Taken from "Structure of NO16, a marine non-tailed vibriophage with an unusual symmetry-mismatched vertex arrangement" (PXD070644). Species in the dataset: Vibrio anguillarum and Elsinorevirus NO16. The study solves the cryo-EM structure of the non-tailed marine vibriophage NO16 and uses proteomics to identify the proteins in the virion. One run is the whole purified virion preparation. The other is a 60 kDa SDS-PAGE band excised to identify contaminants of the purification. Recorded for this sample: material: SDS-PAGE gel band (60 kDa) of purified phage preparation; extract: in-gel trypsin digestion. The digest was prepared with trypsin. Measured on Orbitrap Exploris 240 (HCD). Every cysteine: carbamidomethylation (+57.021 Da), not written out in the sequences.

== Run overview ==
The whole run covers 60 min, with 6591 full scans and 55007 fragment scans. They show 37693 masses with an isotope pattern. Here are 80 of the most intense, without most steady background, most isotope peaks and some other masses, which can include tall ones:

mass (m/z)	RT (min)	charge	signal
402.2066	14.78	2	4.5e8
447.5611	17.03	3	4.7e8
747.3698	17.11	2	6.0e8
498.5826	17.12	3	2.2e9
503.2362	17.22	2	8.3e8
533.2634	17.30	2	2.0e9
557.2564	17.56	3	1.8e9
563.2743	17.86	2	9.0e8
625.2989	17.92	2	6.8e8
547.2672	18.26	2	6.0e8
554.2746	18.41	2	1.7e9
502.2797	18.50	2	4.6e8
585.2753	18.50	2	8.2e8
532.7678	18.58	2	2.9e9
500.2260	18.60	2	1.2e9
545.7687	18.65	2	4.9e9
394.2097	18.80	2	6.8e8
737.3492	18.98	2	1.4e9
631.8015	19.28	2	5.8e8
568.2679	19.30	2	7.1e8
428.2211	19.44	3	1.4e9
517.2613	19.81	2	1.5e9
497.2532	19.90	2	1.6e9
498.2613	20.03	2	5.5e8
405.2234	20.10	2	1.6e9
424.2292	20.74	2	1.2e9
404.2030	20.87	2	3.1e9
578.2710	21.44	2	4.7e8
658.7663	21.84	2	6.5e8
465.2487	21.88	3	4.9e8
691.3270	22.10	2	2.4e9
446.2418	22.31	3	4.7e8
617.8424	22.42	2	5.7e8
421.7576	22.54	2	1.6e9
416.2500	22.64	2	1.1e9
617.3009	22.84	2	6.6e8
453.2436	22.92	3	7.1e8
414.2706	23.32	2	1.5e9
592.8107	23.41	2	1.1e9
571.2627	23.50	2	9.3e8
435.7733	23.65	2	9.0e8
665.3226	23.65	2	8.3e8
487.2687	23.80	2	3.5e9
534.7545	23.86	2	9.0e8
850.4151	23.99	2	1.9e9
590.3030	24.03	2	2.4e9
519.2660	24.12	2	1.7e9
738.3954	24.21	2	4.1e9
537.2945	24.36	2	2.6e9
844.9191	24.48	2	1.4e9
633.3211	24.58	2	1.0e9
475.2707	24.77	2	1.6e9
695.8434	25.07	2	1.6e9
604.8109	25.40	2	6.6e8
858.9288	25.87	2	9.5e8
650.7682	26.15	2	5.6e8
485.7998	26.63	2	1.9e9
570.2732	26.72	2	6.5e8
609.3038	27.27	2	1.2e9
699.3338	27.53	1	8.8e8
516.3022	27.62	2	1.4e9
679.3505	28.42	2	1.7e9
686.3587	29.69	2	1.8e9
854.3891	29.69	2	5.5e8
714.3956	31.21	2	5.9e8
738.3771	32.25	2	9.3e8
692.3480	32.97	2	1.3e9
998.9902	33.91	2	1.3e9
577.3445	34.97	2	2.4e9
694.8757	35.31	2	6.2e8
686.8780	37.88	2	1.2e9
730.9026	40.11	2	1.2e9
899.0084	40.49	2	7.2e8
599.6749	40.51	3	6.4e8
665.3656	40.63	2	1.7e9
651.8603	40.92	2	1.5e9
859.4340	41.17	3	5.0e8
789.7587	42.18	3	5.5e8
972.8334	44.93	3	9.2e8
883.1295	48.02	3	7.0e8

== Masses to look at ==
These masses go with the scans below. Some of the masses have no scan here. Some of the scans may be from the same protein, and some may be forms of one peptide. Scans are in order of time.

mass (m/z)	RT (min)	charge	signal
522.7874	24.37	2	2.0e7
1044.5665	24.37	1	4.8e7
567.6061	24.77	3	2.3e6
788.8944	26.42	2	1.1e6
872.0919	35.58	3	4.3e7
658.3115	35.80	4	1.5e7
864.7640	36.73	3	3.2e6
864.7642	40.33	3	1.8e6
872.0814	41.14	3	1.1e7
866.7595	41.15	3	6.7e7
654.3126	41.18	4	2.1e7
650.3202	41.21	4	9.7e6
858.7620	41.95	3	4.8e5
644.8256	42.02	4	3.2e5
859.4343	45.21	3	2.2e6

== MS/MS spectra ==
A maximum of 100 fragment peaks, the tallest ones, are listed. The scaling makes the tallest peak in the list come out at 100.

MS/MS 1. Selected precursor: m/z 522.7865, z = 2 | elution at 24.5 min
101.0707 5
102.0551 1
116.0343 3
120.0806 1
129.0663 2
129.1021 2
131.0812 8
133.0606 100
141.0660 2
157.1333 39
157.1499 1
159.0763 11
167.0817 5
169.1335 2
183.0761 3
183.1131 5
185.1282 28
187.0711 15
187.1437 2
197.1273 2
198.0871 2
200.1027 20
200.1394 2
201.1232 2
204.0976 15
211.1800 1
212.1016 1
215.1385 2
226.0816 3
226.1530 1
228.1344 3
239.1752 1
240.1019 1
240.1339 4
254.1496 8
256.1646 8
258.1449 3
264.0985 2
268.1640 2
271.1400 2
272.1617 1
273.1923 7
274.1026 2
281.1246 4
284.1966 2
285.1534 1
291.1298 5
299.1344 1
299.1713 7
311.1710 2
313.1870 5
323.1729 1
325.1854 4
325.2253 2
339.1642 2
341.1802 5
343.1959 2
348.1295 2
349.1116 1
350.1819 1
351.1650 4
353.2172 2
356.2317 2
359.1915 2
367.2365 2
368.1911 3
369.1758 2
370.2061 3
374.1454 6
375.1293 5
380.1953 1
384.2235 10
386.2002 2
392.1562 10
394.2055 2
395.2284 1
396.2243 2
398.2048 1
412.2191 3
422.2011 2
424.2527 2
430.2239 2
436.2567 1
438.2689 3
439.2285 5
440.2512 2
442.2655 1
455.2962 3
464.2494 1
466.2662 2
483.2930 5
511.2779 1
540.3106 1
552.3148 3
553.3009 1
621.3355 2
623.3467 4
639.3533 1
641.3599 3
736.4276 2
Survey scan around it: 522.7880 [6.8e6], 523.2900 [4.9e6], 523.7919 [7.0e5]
Best match: AIAQVGTISAN
Confidence: 99%
Other candidates: none in contention
Protein: Chaperonin GroEL (groL, A0ABD4KMS5)
Assignments: 133.0606: y1, 204.0976: y2, 291.1298: y3, 185.1282: b2, 256.1646: b3, 384.2235: b4, 483.2930: b5, 540.3106: b6, 641.3599: b7, 116.0343: y1-NH3, 187.0711: y2-NH3, 274.1026: y3-NH3, 386.2002: y4-H2O, 466.2662: b5-NH3, 623.3467: b7-H2O, 736.4276: b8-H2O, 157.1333: a2, 356.2317: a4, 455.2962: a5, 131.0812: int(GT-CO), 141.0660: int(GT-H2O), 159.0763: int(GT), 183.1131: int(IS-H2O), 187.1437: int(TI-CO), 197.1273: int(TI-H2O), 200.1027: int(AQ), 200.1394: int(QV-CO), 201.1232: int(IS), 215.1385: int(TI), 228.1344: int(QV), 240.1339: int(VGT-H2O), 254.1496: int(GTI-H2O), 258.1449: int(VGT), 272.1617: int(GTI), 285.1534: int(QVG), 299.1713: int(AQV), 313.1870: int(IAQ), 359.1915: int(GTIS), 101.0707: imm(Q)

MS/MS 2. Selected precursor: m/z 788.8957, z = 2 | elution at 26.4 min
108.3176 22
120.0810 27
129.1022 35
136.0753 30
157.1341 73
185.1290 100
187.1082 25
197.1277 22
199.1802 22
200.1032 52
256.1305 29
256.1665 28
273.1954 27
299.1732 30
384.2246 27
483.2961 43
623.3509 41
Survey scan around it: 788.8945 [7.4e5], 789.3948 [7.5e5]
Against scan 1, the neutral mass is about 532.22 Da heavier. Shared peaks include scan 1's b2, b3, b4 and b5.
Best match: AIAQVGTISANSDSSVG
Confidence: 80%
Other candidates: none in contention
Protein: Chaperonin GroEL (groL, A0ABD4KMS5), if the peptide is right
Assignments: 185.1290: b2, 256.1665: b3, 384.2246: b4, 483.2961: b5, 623.3509: b7-H2O, 157.1341: a2, 187.1082: int(SV), 200.1032: int(AQ), 299.1732: int(AQV)

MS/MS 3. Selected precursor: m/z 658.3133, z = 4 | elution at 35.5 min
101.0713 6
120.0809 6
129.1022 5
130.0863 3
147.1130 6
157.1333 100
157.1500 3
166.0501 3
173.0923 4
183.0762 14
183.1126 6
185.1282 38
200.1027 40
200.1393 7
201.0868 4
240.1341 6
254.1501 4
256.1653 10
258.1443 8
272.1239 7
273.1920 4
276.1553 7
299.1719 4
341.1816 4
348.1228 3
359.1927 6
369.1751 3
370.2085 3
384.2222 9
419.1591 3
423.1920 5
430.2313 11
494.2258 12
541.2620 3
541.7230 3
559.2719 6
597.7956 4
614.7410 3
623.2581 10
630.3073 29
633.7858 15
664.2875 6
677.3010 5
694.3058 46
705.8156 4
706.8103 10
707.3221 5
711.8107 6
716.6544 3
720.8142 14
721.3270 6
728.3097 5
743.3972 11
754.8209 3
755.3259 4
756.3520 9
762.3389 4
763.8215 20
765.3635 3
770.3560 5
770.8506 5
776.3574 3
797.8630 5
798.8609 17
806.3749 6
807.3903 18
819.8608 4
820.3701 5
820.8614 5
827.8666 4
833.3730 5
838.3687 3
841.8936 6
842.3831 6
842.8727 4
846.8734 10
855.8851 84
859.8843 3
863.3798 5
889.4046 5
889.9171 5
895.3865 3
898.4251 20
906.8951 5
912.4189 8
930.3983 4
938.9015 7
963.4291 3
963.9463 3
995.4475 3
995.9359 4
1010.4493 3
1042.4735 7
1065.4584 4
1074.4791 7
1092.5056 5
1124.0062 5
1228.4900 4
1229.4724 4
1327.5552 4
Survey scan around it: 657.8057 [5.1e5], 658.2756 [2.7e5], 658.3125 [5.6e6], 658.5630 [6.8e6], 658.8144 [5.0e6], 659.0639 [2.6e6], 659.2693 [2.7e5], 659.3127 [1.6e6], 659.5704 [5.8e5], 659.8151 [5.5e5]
Compared with scan 1, the neutral mass is about 1585.67 Da heavier. The peaks in common include that scan's b2, b3 and b4.
Best match: AIAQVGTISANSDSSVGNIIAEAM(ox)EK + a potassium ion in place of a proton (+37.956 Da) (site open)
Confidence: 90%
Other candidates: none in contention
Protein: Chaperonin GroEL (groL, A0ABD4KMS5)
Assignments: 147.1130: y1, 276.1553: y2, 423.1920: y3, 494.2258: y4, 694.3058: y6, 807.3903: y7, 895.3865: y17++, 938.9015: y18++, 995.4475: y19++, 1074.4791: y21++, 1124.0062: y22++, 185.1282: b2, 256.1653: b3, 384.2222: b4, 129.1022: y1-H2O, 130.0863: y1-NH3, 258.1443: y2-H2O, 359.1927: y3-CH4SO, 430.2313: y4-CH4SO, 559.2719: y5-CH4SO, 630.3073: y6-CH4SO, 743.3972: y7-CH4SO, 930.3983: y18-NH3++, 1042.4735: y21-CH4SO++, 157.1333: a2, 272.1239: int(AEA), 299.1719: int(AQV), 348.1228: int(EAM(ox)), 419.1591: int(AEAM(ox)), 101.0713: imm(Q)

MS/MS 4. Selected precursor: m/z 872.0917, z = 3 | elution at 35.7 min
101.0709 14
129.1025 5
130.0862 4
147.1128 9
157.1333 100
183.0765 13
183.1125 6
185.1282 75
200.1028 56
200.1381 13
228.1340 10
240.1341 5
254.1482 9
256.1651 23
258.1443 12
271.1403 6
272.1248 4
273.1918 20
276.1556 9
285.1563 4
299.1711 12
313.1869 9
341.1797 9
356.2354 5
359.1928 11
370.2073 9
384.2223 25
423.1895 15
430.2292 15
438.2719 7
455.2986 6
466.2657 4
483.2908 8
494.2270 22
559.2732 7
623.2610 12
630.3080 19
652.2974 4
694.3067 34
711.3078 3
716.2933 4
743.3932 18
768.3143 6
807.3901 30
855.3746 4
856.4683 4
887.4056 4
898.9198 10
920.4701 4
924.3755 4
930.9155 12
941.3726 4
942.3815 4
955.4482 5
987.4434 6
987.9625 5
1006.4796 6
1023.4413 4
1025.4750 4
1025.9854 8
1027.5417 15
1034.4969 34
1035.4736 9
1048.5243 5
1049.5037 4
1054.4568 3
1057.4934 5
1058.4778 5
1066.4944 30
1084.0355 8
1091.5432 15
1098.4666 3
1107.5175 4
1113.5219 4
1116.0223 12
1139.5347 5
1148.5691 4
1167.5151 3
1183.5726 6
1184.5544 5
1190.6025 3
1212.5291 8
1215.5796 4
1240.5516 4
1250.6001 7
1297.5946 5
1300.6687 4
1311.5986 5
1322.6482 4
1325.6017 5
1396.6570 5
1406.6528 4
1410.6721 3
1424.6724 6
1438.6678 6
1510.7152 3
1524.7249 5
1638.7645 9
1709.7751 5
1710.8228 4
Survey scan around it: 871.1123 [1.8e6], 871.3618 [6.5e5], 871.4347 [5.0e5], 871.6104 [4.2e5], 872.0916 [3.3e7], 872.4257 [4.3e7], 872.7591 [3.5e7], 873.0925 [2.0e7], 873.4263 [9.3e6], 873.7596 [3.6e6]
Against scan 3, the neutral mass is about 15.97 Da lighter. Recurring here: that scan's b3, b4, y1, y2, y3, y4, y6 and y7. Shifted by that mass, divided by the ion's charge: that scan's y17++ to 887.4056, y18++ to 930.9155, y19++ to 987.4434, y21++ to 1066.4944, y22++ to 1116.0223.
Best match: AIAQVGTISANSDSSVGNIIAEAM(ox)EK with a sodium ion in place of a proton (+21.982 Da) (unlocalised)
Confidence: 90%
Other candidates: none in contention
Protein: Chaperonin GroEL (groL, A0ABD4KMS5)
Assignments: 147.1128: y1, 276.1556: y2, 423.1895: y3, 494.2270: y4, 623.2610: y5, 694.3067: y6, 807.3901: y7, 920.4701: y8, 1091.5432: y10, 1190.6025: y11, 887.4056: y17++, 930.9155: y18++, 987.4434: y19++, 1066.4944: y21++, 1116.0223: y22++, 1215.5796: y24++, 185.1282: b2, 256.1651: b3, 384.2223: b4, 483.2908: b5, 1250.6001: b13, 1424.6724: b15, 129.1025: y1-H2O, 130.0862: y1-NH3, 258.1443: y2-H2O, 359.1928: y3-CH4SO, 430.2292: y4-CH4SO, 559.2732: y5-CH4SO, 743.3932: y7-CH4SO, 1027.5417: y10-CH4SO, 630.3080: y12-H2O++, 1300.6687: y13-CH4SO, 1638.7645: y16-CH4SO, 898.9198: y18-CH4SO++, 1034.4969: y21-CH4SO++, 1057.4934: y21-H2O++, 1107.5175: y22-NH3++, 1183.5726: y24-CH4SO++, 466.2657: b5-NH3, 1406.6528: b15-H2O, 157.1333: a2, 455.2986: a5, 1396.6570: a15, 200.1028: int(AQ), 200.1381: int(QV-CO), 228.1340: int(QV), 271.1403: int(VGN), 272.1248: int(AEA), 285.1563: int(QVG), 299.1711: int(AQV), 313.1869: int(IAQ), 101.0709: imm(Q)

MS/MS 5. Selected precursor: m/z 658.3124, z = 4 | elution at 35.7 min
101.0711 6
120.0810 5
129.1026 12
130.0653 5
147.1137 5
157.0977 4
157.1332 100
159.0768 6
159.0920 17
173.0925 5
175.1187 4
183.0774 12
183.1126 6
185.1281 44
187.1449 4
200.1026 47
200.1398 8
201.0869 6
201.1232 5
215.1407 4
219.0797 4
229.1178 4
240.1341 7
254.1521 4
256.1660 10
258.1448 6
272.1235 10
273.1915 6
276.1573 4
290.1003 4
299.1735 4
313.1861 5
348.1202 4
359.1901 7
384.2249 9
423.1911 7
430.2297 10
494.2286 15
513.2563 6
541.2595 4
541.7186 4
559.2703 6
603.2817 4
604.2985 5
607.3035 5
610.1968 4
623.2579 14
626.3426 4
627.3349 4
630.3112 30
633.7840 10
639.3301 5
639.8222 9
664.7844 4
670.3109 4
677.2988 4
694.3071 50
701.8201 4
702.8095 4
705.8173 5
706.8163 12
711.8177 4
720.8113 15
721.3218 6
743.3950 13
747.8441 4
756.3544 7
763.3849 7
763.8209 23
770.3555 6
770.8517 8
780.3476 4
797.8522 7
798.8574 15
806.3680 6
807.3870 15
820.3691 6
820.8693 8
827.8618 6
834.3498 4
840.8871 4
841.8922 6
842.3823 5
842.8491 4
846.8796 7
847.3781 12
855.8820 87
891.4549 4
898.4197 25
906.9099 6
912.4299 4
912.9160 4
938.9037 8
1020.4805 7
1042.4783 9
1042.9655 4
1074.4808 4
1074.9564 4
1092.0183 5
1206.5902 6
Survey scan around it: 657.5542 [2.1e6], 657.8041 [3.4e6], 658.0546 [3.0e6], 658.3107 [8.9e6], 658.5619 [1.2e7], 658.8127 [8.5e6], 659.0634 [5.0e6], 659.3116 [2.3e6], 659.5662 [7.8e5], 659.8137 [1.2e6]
Best match: AIAQVGTISANSDSSVGNIIAEAM(ox)EK with a calcium ion in place of two protons (+37.947 Da) (unlocalised)
Confidence: 40%
Other candidates: none in contention
Protein: Chaperonin GroEL (groL, A0ABD4KMS5), if the peptide is right
Assignments: 147.1137: y1, 276.1573: y2, 423.1911: y3, 494.2286: y4, 694.3071: y6, 807.3870: y7, 639.3301: y12++, 938.9037: y18++, 1074.4808: y21++, 185.1281: b2, 256.1660: b3, 384.2249: b4, 129.1026: y1-H2O, 258.1448: y2-H2O, 359.1901: y3-CH4SO, 430.2297: y4-CH4SO, 559.2703: y5-CH4SO, 743.3950: y7-CH4SO, 630.3112: y12-H2O++, 1042.4783: y21-CH4SO++, 157.1332: a2, 272.1235: int(AEA), 299.1735: int(AQV), 313.1861: int(IAQ), 348.1202: int(EAM(ox)), 101.0711: imm(Q)

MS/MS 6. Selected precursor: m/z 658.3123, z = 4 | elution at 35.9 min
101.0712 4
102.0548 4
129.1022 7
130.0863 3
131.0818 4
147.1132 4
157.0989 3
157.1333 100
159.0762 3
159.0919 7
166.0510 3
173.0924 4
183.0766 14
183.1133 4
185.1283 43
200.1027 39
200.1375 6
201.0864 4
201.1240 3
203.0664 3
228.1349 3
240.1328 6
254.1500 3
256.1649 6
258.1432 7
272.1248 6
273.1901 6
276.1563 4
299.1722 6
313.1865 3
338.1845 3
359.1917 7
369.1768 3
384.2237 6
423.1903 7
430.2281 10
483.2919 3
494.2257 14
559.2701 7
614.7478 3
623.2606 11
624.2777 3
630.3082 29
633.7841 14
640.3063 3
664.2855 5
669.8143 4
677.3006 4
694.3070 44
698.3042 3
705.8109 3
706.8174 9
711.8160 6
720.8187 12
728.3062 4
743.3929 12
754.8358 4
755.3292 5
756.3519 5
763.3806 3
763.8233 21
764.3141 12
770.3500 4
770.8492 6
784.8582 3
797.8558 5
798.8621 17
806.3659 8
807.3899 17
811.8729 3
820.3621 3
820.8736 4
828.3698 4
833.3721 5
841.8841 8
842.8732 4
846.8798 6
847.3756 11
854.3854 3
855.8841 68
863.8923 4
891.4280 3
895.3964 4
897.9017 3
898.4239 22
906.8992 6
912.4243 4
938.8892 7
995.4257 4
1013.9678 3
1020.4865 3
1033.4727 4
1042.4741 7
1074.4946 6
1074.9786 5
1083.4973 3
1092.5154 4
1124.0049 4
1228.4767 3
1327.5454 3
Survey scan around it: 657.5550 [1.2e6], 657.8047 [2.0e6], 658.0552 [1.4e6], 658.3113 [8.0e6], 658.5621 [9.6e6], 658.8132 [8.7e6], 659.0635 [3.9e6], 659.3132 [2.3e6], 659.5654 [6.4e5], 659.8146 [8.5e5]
Same precursor as scan 3 and at about the same time. A modification may sit on another residue here, which would move the fragments between the two sites. Recurring here: scan 3's y4, y6, y7, y17++, y18++, y19++, y21++ and y22++.
Best match: AIAQVGTISANSDSSVGNIIAEAM(ox)EK with a calcium ion in place of two protons (+37.947 Da) (unlocalised)
Confidence: 90%
Other candidates: none in contention
Protein: Chaperonin GroEL (groL, A0ABD4KMS5)
Assignments: 147.1132: y1, 276.1563: y2, 423.1903: y3, 494.2257: y4, 623.2606: y5, 694.3070: y6, 807.3899: y7, 895.3964: y17++, 938.8892: y18++, 995.4257: y19++, 1074.4946: y21++, 1124.0049: y22++, 185.1283: b2, 256.1649: b3, 384.2237: b4, 483.2919: b5, 129.1022: y1-H2O, 130.0863: y1-NH3, 258.1432: y2-H2O, 359.1917: y3-CH4SO, 430.2281: y4-CH4SO, 559.2701: y5-CH4SO, 743.3929: y7-CH4SO, 630.3082: y12-H2O++, 906.8992: y18-CH4SO++, 1042.4741: y21-CH4SO++, 157.1333: a2, 272.1248: int(AEA), 299.1722: int(AQV), 313.1865: int(IAQ), 101.0712: imm(Q), 102.0548: imm(E)

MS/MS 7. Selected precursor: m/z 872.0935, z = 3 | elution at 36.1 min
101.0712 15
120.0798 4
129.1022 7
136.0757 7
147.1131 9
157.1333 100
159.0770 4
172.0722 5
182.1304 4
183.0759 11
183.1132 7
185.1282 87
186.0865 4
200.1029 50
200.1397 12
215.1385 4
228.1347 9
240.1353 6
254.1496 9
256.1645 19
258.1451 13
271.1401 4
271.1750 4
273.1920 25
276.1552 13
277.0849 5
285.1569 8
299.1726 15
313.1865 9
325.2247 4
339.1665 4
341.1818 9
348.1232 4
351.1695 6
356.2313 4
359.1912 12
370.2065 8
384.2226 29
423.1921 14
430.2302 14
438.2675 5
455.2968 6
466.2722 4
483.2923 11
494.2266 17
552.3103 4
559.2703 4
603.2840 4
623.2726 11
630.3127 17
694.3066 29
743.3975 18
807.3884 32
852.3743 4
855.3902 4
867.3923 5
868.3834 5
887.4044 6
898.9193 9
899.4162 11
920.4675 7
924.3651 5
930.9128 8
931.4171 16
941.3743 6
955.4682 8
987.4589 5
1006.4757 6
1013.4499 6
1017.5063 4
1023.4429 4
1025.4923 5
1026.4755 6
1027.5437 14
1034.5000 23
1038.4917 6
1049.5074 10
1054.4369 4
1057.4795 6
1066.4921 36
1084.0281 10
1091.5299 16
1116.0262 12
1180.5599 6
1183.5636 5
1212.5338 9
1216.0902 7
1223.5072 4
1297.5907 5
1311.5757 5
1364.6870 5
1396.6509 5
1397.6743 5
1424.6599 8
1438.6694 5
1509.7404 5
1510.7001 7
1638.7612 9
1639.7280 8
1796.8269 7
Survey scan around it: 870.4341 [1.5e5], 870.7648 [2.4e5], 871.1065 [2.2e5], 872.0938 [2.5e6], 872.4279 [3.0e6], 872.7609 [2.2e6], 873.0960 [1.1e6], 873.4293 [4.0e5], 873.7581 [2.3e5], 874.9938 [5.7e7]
Same precursor as scan 4 and at about the same time. Recurring here: that scan's y7, y8, y10, y17++, y18++, y19++, y21++ and y22++.
Best match: AIAQVGTISANSDSSVGNIIAEAM(ox)EK + a sodium ion in place of a proton (+21.982 Da) (site open)
Confidence: 90%
Other candidates: none in contention
Protein: Chaperonin GroEL (groL, A0ABD4KMS5)
Assignments: 147.1131: y1, 276.1552: y2, 423.1921: y3, 494.2266: y4, 623.2726: y5, 694.3066: y6, 807.3884: y7, 920.4675: y8, 1034.5000: y9, 1091.5299: y10, 1364.6870: y13, 887.4044: y17++, 930.9128: y18++, 987.4589: y19++, 1066.4921: y21++, 1116.0262: y22++, 185.1282: b2, 256.1645: b3, 384.2226: b4, 483.2923: b5, 1424.6599: b15, 129.1022: y1-H2O, 258.1451: y2-H2O, 359.1912: y3-CH4SO, 430.2302: y4-CH4SO, 559.2703: y5-CH4SO, 743.3975: y7-CH4SO, 1017.5063: y9-NH3, 1027.5437: y10-CH4SO, 630.3127: y12-H2O++, 1638.7612: y16-CH4SO, 1796.8269: y18-CH4SO, 898.9193: y18-CH4SO++, 1057.4795: y21-H2O++, 1084.0281: y22-CH4SO++, 466.2722: b5-NH3, 157.1333: a2, 356.2313: a4, 455.2968: a5, 159.0770: int(GT), 172.0722: int(GN), 186.0865: int(AN), 200.1029: int(AQ), 200.1397: int(QV-CO), 215.1385: int(TI), 228.1347: int(QV), 271.1401: int(VGN), 277.0849: int(M(ox)E), 285.1569: int(QVG), 299.1726: int(AQV), 313.1865: int(IAQ), 348.1232: int(EAM(ox)), 101.0712: imm(Q), 899.4162: y18-CH4SO++ isotope, 931.4171: y18++ isotope

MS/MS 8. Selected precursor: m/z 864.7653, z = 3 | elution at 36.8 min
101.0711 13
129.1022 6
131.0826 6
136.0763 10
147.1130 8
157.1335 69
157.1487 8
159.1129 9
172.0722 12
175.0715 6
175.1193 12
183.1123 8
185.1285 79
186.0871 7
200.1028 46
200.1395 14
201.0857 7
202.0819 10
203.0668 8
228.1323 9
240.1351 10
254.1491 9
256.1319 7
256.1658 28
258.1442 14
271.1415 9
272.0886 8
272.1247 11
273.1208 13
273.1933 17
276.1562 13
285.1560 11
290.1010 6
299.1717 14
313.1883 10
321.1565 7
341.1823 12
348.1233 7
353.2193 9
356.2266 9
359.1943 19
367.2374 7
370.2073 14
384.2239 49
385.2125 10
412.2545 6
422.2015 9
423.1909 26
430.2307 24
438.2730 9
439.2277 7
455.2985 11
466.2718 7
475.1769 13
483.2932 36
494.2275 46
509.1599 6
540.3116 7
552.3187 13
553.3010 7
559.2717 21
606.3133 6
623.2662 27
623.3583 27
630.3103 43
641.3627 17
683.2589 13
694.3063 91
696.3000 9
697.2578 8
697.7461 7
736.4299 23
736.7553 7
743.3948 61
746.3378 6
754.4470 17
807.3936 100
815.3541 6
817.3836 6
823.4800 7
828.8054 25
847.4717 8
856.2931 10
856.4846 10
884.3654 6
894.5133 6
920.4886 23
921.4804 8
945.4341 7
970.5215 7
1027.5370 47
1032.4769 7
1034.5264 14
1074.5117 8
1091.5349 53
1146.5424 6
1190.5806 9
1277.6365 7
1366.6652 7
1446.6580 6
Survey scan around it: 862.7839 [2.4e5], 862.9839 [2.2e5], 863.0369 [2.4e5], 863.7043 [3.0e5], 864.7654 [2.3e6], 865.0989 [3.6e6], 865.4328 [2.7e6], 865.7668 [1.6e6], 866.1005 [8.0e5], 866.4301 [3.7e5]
Relative to scan 4, this peptide measures about 21.98 Da lighter. Shared peaks include scan 4's y1, y2, y3, y4, y5, y6, y7 and y10.
Best match: AIAQVGTISANSDSSVGNIIAEAM(ox)EK
Confidence: 99%
Other candidates: none in contention
Protein: Chaperonin GroEL (groL, A0ABD4KMS5)
Assignments: 147.1130: y1, 276.1562: y2, 423.1909: y3, 494.2275: y4, 623.2662: y5, 694.3063: y6, 807.3936: y7, 1034.5264: y9, 1091.5349: y10, 1277.6365: y12, 185.1285: b2, 256.1658: b3, 384.2239: b4, 483.2932: b5, 540.3116: b6, 641.3627: b7, 754.4470: b8, 129.1022: y1-H2O, 258.1442: y2-H2O, 359.1943: y3-CH4SO, 430.2307: y4-CH4SO, 559.2717: y5-CH4SO, 630.3103: y6-CH4SO, 743.3948: y7-CH4SO, 970.5215: y9-CH4SO, 1027.5370: y10-CH4SO, 1074.5117: y10-NH3, 466.2718: b5-NH3, 623.3583: b7-H2O, 736.4299: b8-H2O, 894.5133: b10-H2O, 157.1335: a2, 356.2266: a4, 455.2985: a5, 172.0722: int(GN), 175.0715: int(SS), 186.0871: int(AN), 200.1028: int(AQ), 200.1395: int(QV-CO), 201.0857: int(AE), 202.0819: int(NS), 203.0668: int(SD), 228.1323: int(QV), 271.1415: int(VGN), 272.0886: int(SDS-H2O), 272.1247: int(AEA), 273.1208: int(SAN), 285.1560: int(QVG), 290.1010: int(SDS), 299.1717: int(AQV), 313.1883: int(IAQ), 348.1233: int(EAM(ox)), 412.2545: int(IAQV), 101.0711: imm(Q)

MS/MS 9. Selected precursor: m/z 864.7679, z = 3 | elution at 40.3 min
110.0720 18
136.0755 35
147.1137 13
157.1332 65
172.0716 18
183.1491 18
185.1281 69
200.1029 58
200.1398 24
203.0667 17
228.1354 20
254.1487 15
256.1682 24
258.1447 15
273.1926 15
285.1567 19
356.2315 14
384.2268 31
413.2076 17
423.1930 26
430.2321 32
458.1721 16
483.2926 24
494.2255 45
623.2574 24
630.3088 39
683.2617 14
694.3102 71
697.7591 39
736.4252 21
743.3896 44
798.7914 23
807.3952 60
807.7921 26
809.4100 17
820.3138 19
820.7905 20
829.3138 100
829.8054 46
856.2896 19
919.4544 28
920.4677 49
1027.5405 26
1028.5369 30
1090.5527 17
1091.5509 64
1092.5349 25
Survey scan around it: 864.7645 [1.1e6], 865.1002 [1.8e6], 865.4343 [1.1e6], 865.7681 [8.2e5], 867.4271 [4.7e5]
Same precursor as scan 8, but 3 min later. Recurring here: that scan's b4, b5, y1, y3, y4, y6, y7 and y10.
Best match: AIAQVGTISANSDSSVGNIIAEAM(ox)EK
Confidence: 90%
Other candidates: none in contention
Protein: Chaperonin GroEL (groL, A0ABD4KMS5)
Assignments: 147.1137: y1, 423.1930: y3, 494.2255: y4, 694.3102: y6, 807.3952: y7, 920.4677: y8, 1091.5509: y10, 185.1281: b2, 256.1682: b3, 384.2268: b4, 483.2926: b5, 258.1447: y2-H2O, 430.2321: y4-CH4SO, 1027.5405: y10-CH4SO, 630.3088: y12-H2O++, 736.4252: b8-H2O, 157.1332: a2, 356.2315: a4, 172.0716: int(GN), 200.1029: int(AQ), 200.1398: int(QV-CO), 203.0667: int(SD), 228.1354: int(QV), 285.1567: int(QVG), 1028.5369: y10-CH4SO isotope

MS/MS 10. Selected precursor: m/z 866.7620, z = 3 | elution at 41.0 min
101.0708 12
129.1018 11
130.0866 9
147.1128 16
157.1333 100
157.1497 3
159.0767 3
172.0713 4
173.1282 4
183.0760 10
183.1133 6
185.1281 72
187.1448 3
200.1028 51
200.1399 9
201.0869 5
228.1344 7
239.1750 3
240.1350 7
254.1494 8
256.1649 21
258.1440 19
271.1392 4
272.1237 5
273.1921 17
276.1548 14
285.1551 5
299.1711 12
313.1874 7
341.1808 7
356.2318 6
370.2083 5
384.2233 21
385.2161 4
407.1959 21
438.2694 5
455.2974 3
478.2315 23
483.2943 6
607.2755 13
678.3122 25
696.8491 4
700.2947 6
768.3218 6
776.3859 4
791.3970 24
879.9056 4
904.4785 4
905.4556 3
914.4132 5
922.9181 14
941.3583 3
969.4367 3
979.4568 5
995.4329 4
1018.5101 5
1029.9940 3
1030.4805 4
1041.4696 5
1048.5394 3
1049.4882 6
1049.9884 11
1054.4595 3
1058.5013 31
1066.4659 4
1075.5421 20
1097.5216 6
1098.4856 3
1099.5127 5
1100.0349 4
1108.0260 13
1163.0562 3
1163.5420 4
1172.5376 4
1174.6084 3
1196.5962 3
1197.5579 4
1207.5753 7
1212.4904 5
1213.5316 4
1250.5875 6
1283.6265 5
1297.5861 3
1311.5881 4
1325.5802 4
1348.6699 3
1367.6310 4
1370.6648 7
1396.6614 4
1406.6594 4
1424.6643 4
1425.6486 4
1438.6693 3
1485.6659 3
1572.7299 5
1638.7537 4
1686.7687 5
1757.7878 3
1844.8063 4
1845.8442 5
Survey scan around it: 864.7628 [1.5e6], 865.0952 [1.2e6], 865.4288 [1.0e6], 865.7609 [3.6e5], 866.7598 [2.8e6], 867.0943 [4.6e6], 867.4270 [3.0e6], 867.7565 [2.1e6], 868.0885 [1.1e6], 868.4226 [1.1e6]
Relative to scan 4, this peptide measures about 15.99 Da lighter. Shared peaks include scan 4's b2, b3, b4, b5, b13, b15, y1 and y2. Moved by the same mass: scan 4's y3 to 407.1959, y4 to 478.2315, y5 to 607.2755, y6 to 678.3122, y7 to 791.3970.
Best match: AIAQVGTISANSDSSVGNIIAEAMEK with a sodium ion in place of a proton (+21.982 Da); the site is not settled
Confidence: 90%
Other candidates: none in contention
Protein: Chaperonin GroEL (groL, A0ABD4KMS5)
Assignments: 147.1128: y1, 276.1548: y2, 407.1959: y3, 478.2315: y4, 607.2755: y5, 678.3122: y6, 791.3970: y7, 904.4785: y8, 1018.5101: y9, 1075.5421: y10, 1174.6084: y11, 1348.6699: y13, 1485.6659: y14, 1572.7299: y15, 1686.7687: y16, 1757.7878: y17, 1844.8063: y18, 922.9181: y18++, 979.4568: y19++, 1029.9940: y20++, 1058.5013: y21++, 1108.0260: y22++, 1207.5753: y24++, 185.1281: b2, 256.1649: b3, 384.2233: b4, 483.2943: b5, 1250.5875: b13, 1424.6643: b15, 129.1018: y1-H2O, 130.0866: y1-NH3, 258.1440: y2-H2O, 914.4132: y18-NH3++, 1049.4882: y21-H2O++, 1049.9884: y21-NH3++, 1099.5127: y22-NH3++, 1163.0562: y23-H2O++, 1163.5420: y23-NH3++, 1406.6594: b15-H2O, 157.1333: a2, 455.2974: a5, 1396.6614: a15, 159.0767: int(GT), 172.0713: int(GN), 183.0760: int(AE-H2O), 200.1028: int(AQ), 200.1399: int(QV-CO), 201.0869: int(AE), 228.1344: int(QV), 271.1392: int(VGN), 272.1237: int(AEA), 285.1551: int(QVG), 299.1711: int(AQV), 313.1874: int(IAQ), 101.0708: imm(Q)

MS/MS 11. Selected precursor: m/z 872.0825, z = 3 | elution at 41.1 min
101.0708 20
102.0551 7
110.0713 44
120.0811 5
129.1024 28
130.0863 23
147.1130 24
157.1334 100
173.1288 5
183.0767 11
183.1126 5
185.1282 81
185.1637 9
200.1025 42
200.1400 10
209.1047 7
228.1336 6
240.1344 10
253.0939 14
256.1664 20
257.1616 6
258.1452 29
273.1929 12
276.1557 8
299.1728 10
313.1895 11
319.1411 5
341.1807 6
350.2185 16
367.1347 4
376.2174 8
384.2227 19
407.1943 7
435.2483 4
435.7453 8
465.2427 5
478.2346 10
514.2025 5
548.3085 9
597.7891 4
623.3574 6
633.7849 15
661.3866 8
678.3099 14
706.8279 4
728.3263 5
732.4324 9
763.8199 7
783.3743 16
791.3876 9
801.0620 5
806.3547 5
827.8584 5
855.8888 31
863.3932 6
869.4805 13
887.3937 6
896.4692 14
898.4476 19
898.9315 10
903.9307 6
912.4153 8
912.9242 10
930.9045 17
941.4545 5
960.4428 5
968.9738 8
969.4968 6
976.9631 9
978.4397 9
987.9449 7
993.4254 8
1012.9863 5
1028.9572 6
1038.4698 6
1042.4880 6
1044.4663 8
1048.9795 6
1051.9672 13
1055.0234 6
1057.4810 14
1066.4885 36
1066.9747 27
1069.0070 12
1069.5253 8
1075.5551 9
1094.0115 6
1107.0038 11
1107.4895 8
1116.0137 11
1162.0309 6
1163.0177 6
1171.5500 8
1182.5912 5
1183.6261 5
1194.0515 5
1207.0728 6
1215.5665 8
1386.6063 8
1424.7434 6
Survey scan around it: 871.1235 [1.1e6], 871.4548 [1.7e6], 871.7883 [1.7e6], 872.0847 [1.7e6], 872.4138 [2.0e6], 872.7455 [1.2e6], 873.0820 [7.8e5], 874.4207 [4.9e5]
Relative to scan 6, this peptide measures about 15.99 Da lighter. Shared peaks include that scan's b2, b3, b4, y1 and y2. Moved by the same mass, divided by the ion's charge: scan 6's y3 to 407.1943, y4 to 478.2346, y6 to 678.3099, y7 to 791.3876, y17++ to 887.3937.
Best match: AIAQVGTISANSDSSVGNIIAEAMEK plus a calcium ion in place of two protons (+37.947 Da), site not determined
Confidence: 90%
Other candidates: none in contention
Protein: Chaperonin GroEL (groL, A0ABD4KMS5)
Assignments: 147.1130: y1, 276.1557: y2, 407.1943: y3, 478.2346: y4, 678.3099: y6, 791.3876: y7, 1075.5551: y10, 887.3937: y17++, 930.9045: y18++, 1066.4885: y21++, 1116.0137: y22++, 1215.5665: y24++, 185.1282: b2, 256.1664: b3, 384.2227: b4, 129.1024: y1-H2O, 130.0863: y1-NH3, 258.1452: y2-H2O, 978.4397: y19-H2O++, 1028.9572: y20-H2O++, 1057.4810: y21-H2O++, 1107.0038: y22-H2O++, 1107.4895: y22-NH3++, 1171.5500: y23-NH3++, 623.3574: b7-H2O, 157.1334: a2, 200.1025: int(AQ), 200.1400: int(QV-CO), 228.1336: int(QV), 299.1728: int(AQV), 313.1895: int(IAQ), 101.0708: imm(Q), 102.0551: imm(E)

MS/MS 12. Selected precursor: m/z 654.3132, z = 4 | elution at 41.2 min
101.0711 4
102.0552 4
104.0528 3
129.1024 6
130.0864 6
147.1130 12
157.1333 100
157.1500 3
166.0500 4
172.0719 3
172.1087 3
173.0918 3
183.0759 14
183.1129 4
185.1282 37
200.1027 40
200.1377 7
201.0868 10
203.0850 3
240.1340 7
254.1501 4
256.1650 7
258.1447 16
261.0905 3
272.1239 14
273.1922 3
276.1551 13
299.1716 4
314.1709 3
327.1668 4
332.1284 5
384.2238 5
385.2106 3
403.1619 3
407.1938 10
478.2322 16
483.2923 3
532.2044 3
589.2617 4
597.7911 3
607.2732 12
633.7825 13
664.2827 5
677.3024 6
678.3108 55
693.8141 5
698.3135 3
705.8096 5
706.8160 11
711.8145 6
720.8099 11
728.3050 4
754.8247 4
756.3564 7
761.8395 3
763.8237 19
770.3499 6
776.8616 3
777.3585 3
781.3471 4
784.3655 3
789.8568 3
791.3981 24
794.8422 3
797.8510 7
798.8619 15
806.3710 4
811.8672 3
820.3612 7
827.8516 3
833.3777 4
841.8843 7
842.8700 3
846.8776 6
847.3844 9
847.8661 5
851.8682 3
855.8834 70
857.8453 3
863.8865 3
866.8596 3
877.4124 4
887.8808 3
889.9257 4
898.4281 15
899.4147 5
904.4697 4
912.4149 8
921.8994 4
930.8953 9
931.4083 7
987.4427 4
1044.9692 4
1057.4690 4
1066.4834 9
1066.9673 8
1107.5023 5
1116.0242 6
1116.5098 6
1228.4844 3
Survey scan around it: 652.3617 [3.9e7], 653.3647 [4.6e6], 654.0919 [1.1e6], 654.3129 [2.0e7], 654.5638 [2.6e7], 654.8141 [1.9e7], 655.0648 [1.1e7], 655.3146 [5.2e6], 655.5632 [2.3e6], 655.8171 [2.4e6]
The same neutral mass as scan 11, at another charge and at about the same time. Shared peaks include that scan's y2, y3, y4, y6, y7, y18++, y21++ and y22++.
Best match: AIAQVGTISANSDSSVGNIIAEAMEK and a calcium ion in place of two protons (+37.947 Da), position not fixed by the fragments
Confidence: 90%
Other candidates: none in contention
Protein: Chaperonin GroEL (groL, A0ABD4KMS5)
Assignments: 147.1130: y1, 276.1551: y2, 407.1938: y3, 478.2322: y4, 607.2732: y5, 678.3108: y6, 791.3981: y7, 904.4697: y8, 794.8422: y15++, 851.8682: y16++, 930.8953: y18++, 987.4427: y19++, 1066.4834: y21++, 1116.0242: y22++, 185.1282: b2, 256.1650: b3, 384.2238: b4, 483.2923: b5, 129.1024: y1-H2O, 130.0864: y1-NH3, 258.1447: y2-H2O, 589.2617: y5-H2O, 842.8700: y16-H2O++, 921.8994: y18-H2O++, 1057.4690: y21-H2O++, 1107.5023: y22-NH3++, 157.1333: a2, 172.0719: int(GN), 172.1087: int(AQ-CO), 173.0918: int(AE-CO), 183.0759: int(AE-H2O), 200.1027: int(AQ), 201.0868: int(AE), 203.0850: int(AM), 261.0905: int(ME), 272.1239: int(AEA), 299.1716: int(AQV), 314.1709: int(IAE), 332.1284: int(EAM), 385.2106: int(IAEA), 403.1619: int(AEAM), 101.0711: imm(Q), 102.0552: imm(E), 104.0528: imm(M)

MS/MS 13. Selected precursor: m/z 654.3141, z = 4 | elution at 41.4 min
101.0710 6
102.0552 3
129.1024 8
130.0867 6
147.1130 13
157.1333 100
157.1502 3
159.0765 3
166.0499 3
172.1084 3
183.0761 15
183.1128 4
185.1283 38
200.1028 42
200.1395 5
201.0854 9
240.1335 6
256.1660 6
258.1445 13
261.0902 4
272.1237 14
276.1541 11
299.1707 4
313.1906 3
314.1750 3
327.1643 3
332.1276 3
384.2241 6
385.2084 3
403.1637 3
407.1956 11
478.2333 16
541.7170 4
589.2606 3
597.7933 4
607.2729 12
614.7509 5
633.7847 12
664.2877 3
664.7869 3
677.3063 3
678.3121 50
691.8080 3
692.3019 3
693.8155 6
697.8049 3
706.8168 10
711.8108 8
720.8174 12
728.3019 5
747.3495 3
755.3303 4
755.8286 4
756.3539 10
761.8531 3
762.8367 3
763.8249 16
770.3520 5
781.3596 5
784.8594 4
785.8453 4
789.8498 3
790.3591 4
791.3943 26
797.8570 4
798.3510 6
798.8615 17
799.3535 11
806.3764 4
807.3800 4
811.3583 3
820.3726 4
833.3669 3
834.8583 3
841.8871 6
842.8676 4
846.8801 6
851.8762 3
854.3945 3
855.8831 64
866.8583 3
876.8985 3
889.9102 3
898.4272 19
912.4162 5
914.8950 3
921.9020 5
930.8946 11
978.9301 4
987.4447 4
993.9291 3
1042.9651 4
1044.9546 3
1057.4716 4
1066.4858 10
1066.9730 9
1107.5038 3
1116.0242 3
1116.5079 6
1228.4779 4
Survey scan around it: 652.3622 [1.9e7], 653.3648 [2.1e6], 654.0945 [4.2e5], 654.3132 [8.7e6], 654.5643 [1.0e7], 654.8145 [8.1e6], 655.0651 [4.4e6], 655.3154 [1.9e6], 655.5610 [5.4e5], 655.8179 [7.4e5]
Same neutral mass as scan 11, in a different charge state and at about the same time. Shared peaks include scan 11's y2, y3, y4, y6, y7, y18++, y21++ and y22++.
Best match: AIAQVGTISANSDSSVGNIIAEAMEK with a calcium ion in place of two protons (+37.947 Da) (unlocalised)
Confidence: 90%
Other candidates: none in contention
Protein: Chaperonin GroEL (groL, A0ABD4KMS5)
Assignments: 147.1130: y1, 276.1541: y2, 407.1956: y3, 478.2333: y4, 607.2729: y5, 678.3121: y6, 791.3943: y7, 851.8762: y16++, 930.8946: y18++, 987.4447: y19++, 1066.4858: y21++, 1116.0242: y22++, 185.1283: b2, 256.1660: b3, 384.2241: b4, 129.1024: y1-H2O, 130.0867: y1-NH3, 258.1445: y2-H2O, 589.2606: y5-H2O, 785.8453: y15-H2O++, 842.8676: y16-H2O++, 921.9020: y18-H2O++, 978.9301: y19-NH3++, 1057.4716: y21-H2O++, 1107.5038: y22-NH3++, 157.1333: a2, 159.0765: int(GT), 172.1084: int(AQ-CO), 183.0761: int(AE-H2O), 200.1028: int(AQ), 201.0854: int(AE), 261.0902: int(ME), 272.1237: int(AEA), 299.1707: int(AQV), 332.1276: int(EAM), 385.2084: int(IAEA), 403.1637: int(AEAM), 101.0710: imm(Q), 102.0552: imm(E)

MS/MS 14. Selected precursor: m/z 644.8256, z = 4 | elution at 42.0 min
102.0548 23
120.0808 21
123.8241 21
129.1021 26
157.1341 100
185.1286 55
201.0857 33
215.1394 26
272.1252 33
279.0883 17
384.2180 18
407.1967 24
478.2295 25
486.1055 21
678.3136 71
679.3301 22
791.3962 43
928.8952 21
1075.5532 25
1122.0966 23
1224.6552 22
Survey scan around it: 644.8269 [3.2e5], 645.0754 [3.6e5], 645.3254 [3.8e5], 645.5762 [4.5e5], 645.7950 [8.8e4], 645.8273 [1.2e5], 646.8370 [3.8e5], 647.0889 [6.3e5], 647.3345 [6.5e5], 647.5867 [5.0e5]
Compared with scan 8, this peptide measures about 16.00 Da lighter. Shared peaks include scan 8's b2. Moved by the same mass: scan 8's y3 to 407.1967, y4 to 478.2295, y6 to 678.3136, y7 to 791.3962, y10 to 1075.5532.
Best match: AIAQVGTISANSDSSVGNIIAEAMEK
Confidence: 90%
Other candidates: none in contention
Protein: Chaperonin GroEL (groL, A0ABD4KMS5)
Assignments: 407.1967: y3, 478.2295: y4, 678.3136: y6, 791.3962: y7, 1075.5532: y10, 185.1286: b2, 129.1021: y1-H2O, 157.1341: a2, 201.0857: int(AE), 215.1394: int(TI), 272.1252: int(AEA), 102.0548: imm(E)

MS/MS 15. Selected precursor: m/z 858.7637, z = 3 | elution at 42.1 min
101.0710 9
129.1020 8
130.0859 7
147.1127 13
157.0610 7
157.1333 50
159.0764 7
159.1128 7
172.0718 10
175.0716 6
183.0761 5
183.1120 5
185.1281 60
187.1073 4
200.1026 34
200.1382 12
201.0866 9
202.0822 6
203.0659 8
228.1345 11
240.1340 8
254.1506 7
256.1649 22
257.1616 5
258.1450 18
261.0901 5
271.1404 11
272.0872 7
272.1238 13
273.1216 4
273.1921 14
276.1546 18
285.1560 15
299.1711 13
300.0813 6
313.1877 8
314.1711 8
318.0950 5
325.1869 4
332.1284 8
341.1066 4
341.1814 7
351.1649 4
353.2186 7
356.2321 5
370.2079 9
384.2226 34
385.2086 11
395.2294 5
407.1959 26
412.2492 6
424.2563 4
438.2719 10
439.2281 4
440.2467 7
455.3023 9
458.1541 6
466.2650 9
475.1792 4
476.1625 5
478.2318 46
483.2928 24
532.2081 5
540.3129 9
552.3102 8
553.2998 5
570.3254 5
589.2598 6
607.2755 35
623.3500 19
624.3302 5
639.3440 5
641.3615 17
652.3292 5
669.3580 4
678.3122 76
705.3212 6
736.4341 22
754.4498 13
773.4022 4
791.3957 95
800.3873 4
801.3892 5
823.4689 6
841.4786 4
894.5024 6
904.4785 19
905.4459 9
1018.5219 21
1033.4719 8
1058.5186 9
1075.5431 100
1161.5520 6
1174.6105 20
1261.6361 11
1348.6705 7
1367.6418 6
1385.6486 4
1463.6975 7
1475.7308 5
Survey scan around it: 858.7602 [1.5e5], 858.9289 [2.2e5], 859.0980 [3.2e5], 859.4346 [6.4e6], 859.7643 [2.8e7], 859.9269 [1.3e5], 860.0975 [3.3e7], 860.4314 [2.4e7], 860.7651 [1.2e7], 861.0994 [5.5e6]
Best match: none found

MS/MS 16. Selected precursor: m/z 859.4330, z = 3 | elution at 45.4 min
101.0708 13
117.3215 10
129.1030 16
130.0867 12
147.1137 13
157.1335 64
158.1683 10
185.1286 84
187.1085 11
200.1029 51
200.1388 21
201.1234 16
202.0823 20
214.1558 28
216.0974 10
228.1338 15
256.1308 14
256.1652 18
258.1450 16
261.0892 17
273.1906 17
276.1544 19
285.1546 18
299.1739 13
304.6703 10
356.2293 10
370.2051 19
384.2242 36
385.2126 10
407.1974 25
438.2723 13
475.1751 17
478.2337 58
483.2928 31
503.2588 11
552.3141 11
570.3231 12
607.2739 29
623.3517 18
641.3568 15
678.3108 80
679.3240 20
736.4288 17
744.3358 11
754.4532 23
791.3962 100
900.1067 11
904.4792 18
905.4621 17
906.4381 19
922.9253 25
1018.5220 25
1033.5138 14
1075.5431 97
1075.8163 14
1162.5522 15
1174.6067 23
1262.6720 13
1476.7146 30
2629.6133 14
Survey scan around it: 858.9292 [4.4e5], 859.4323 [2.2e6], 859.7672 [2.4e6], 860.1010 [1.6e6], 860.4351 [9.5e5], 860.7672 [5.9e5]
Same neutral mass as scan 14, in a different charge state, but 3 min later. Shared peaks include scan 14's b2, y3, y4, y6, y7 and y10.
Best match: AIAQVGTISANSDSSVGNIIAEAMEK
Confidence: 99%
Other candidates: none in contention
Protein: Chaperonin GroEL (groL, A0ABD4KMS5)
Assignments: 147.1137: y1, 276.1544: y2, 407.1974: y3, 478.2337: y4, 607.2739: y5, 678.3108: y6, 791.3962: y7, 904.4792: y8, 1018.5220: y9, 1075.5431: y10, 1174.6067: y11, 185.1286: b2, 256.1652: b3, 384.2242: b4, 483.2928: b5, 641.3568: b7, 754.4532: b8, 129.1030: y1-H2O, 130.0867: y1-NH3, 258.1450: y2-H2O, 623.3517: b7-H2O, 736.4288: b8-H2O, 157.1335: a2, 356.2293: a4, 187.1085: int(SV), 200.1029: int(AQ), 200.1388: int(QV-CO), 201.1234: int(IS), 202.0823: int(NS), 228.1338: int(QV), 261.0892: int(ME), 285.1546: int(QVG), 101.0708: imm(Q)

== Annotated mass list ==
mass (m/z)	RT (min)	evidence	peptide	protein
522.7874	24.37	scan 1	AIAQVGTISAN	groL
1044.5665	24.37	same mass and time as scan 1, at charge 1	AIAQVGTISAN	groL
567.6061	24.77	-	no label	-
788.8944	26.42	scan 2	AIAQVGTISANSDSSVG (uncertain)	groL, if the peptide is right
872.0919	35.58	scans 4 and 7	AIAQVGTISANSDSSVGNIIAEAM(ox)EK and a sodium ion in place of a proton (+21.982 Da), position not fixed by the fragments	groL
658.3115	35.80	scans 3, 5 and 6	AIAQVGTISANSDSSVGNIIAEAM(ox)EK + a calcium ion in place of two protons (+37.947 Da) (site open)	groL
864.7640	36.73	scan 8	AIAQVGTISANSDSSVGNIIAEAM(ox)EK	groL
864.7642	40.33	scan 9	AIAQVGTISANSDSSVGNIIAEAM(ox)EK	groL
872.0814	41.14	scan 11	AIAQVGTISANSDSSVGNIIAEAMEK plus a calcium ion in place of two protons (+37.947 Da), site not determined	groL
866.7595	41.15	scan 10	AIAQVGTISANSDSSVGNIIAEAMEK with a sodium ion in place of a proton (+21.982 Da); the site is not settled	groL
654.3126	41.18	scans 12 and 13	AIAQVGTISANSDSSVGNIIAEAMEK, carrying a calcium ion in place of two protons (+37.947 Da) at an undetermined site	groL
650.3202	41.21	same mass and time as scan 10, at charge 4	AIAQVGTISANSDSSVGNIIAEAMEK plus a sodium ion in place of a proton (+21.982 Da), site not determined	groL
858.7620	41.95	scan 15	no label	-
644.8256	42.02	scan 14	AIAQVGTISANSDSSVGNIIAEAMEK	groL
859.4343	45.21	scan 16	AIAQVGTISANSDSSVGNIIAEAMEK	groL

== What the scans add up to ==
- Scans 1, 3, 4, 6, 7, 8, 9, 10, 11, 12, 13, 14 and 16: 2 peptides of Chaperonin GroEL (groL, A0ABD4KMS5). These scans cover residues 143-168 of its 544 residues. Scans 2 and 5 may belong here too.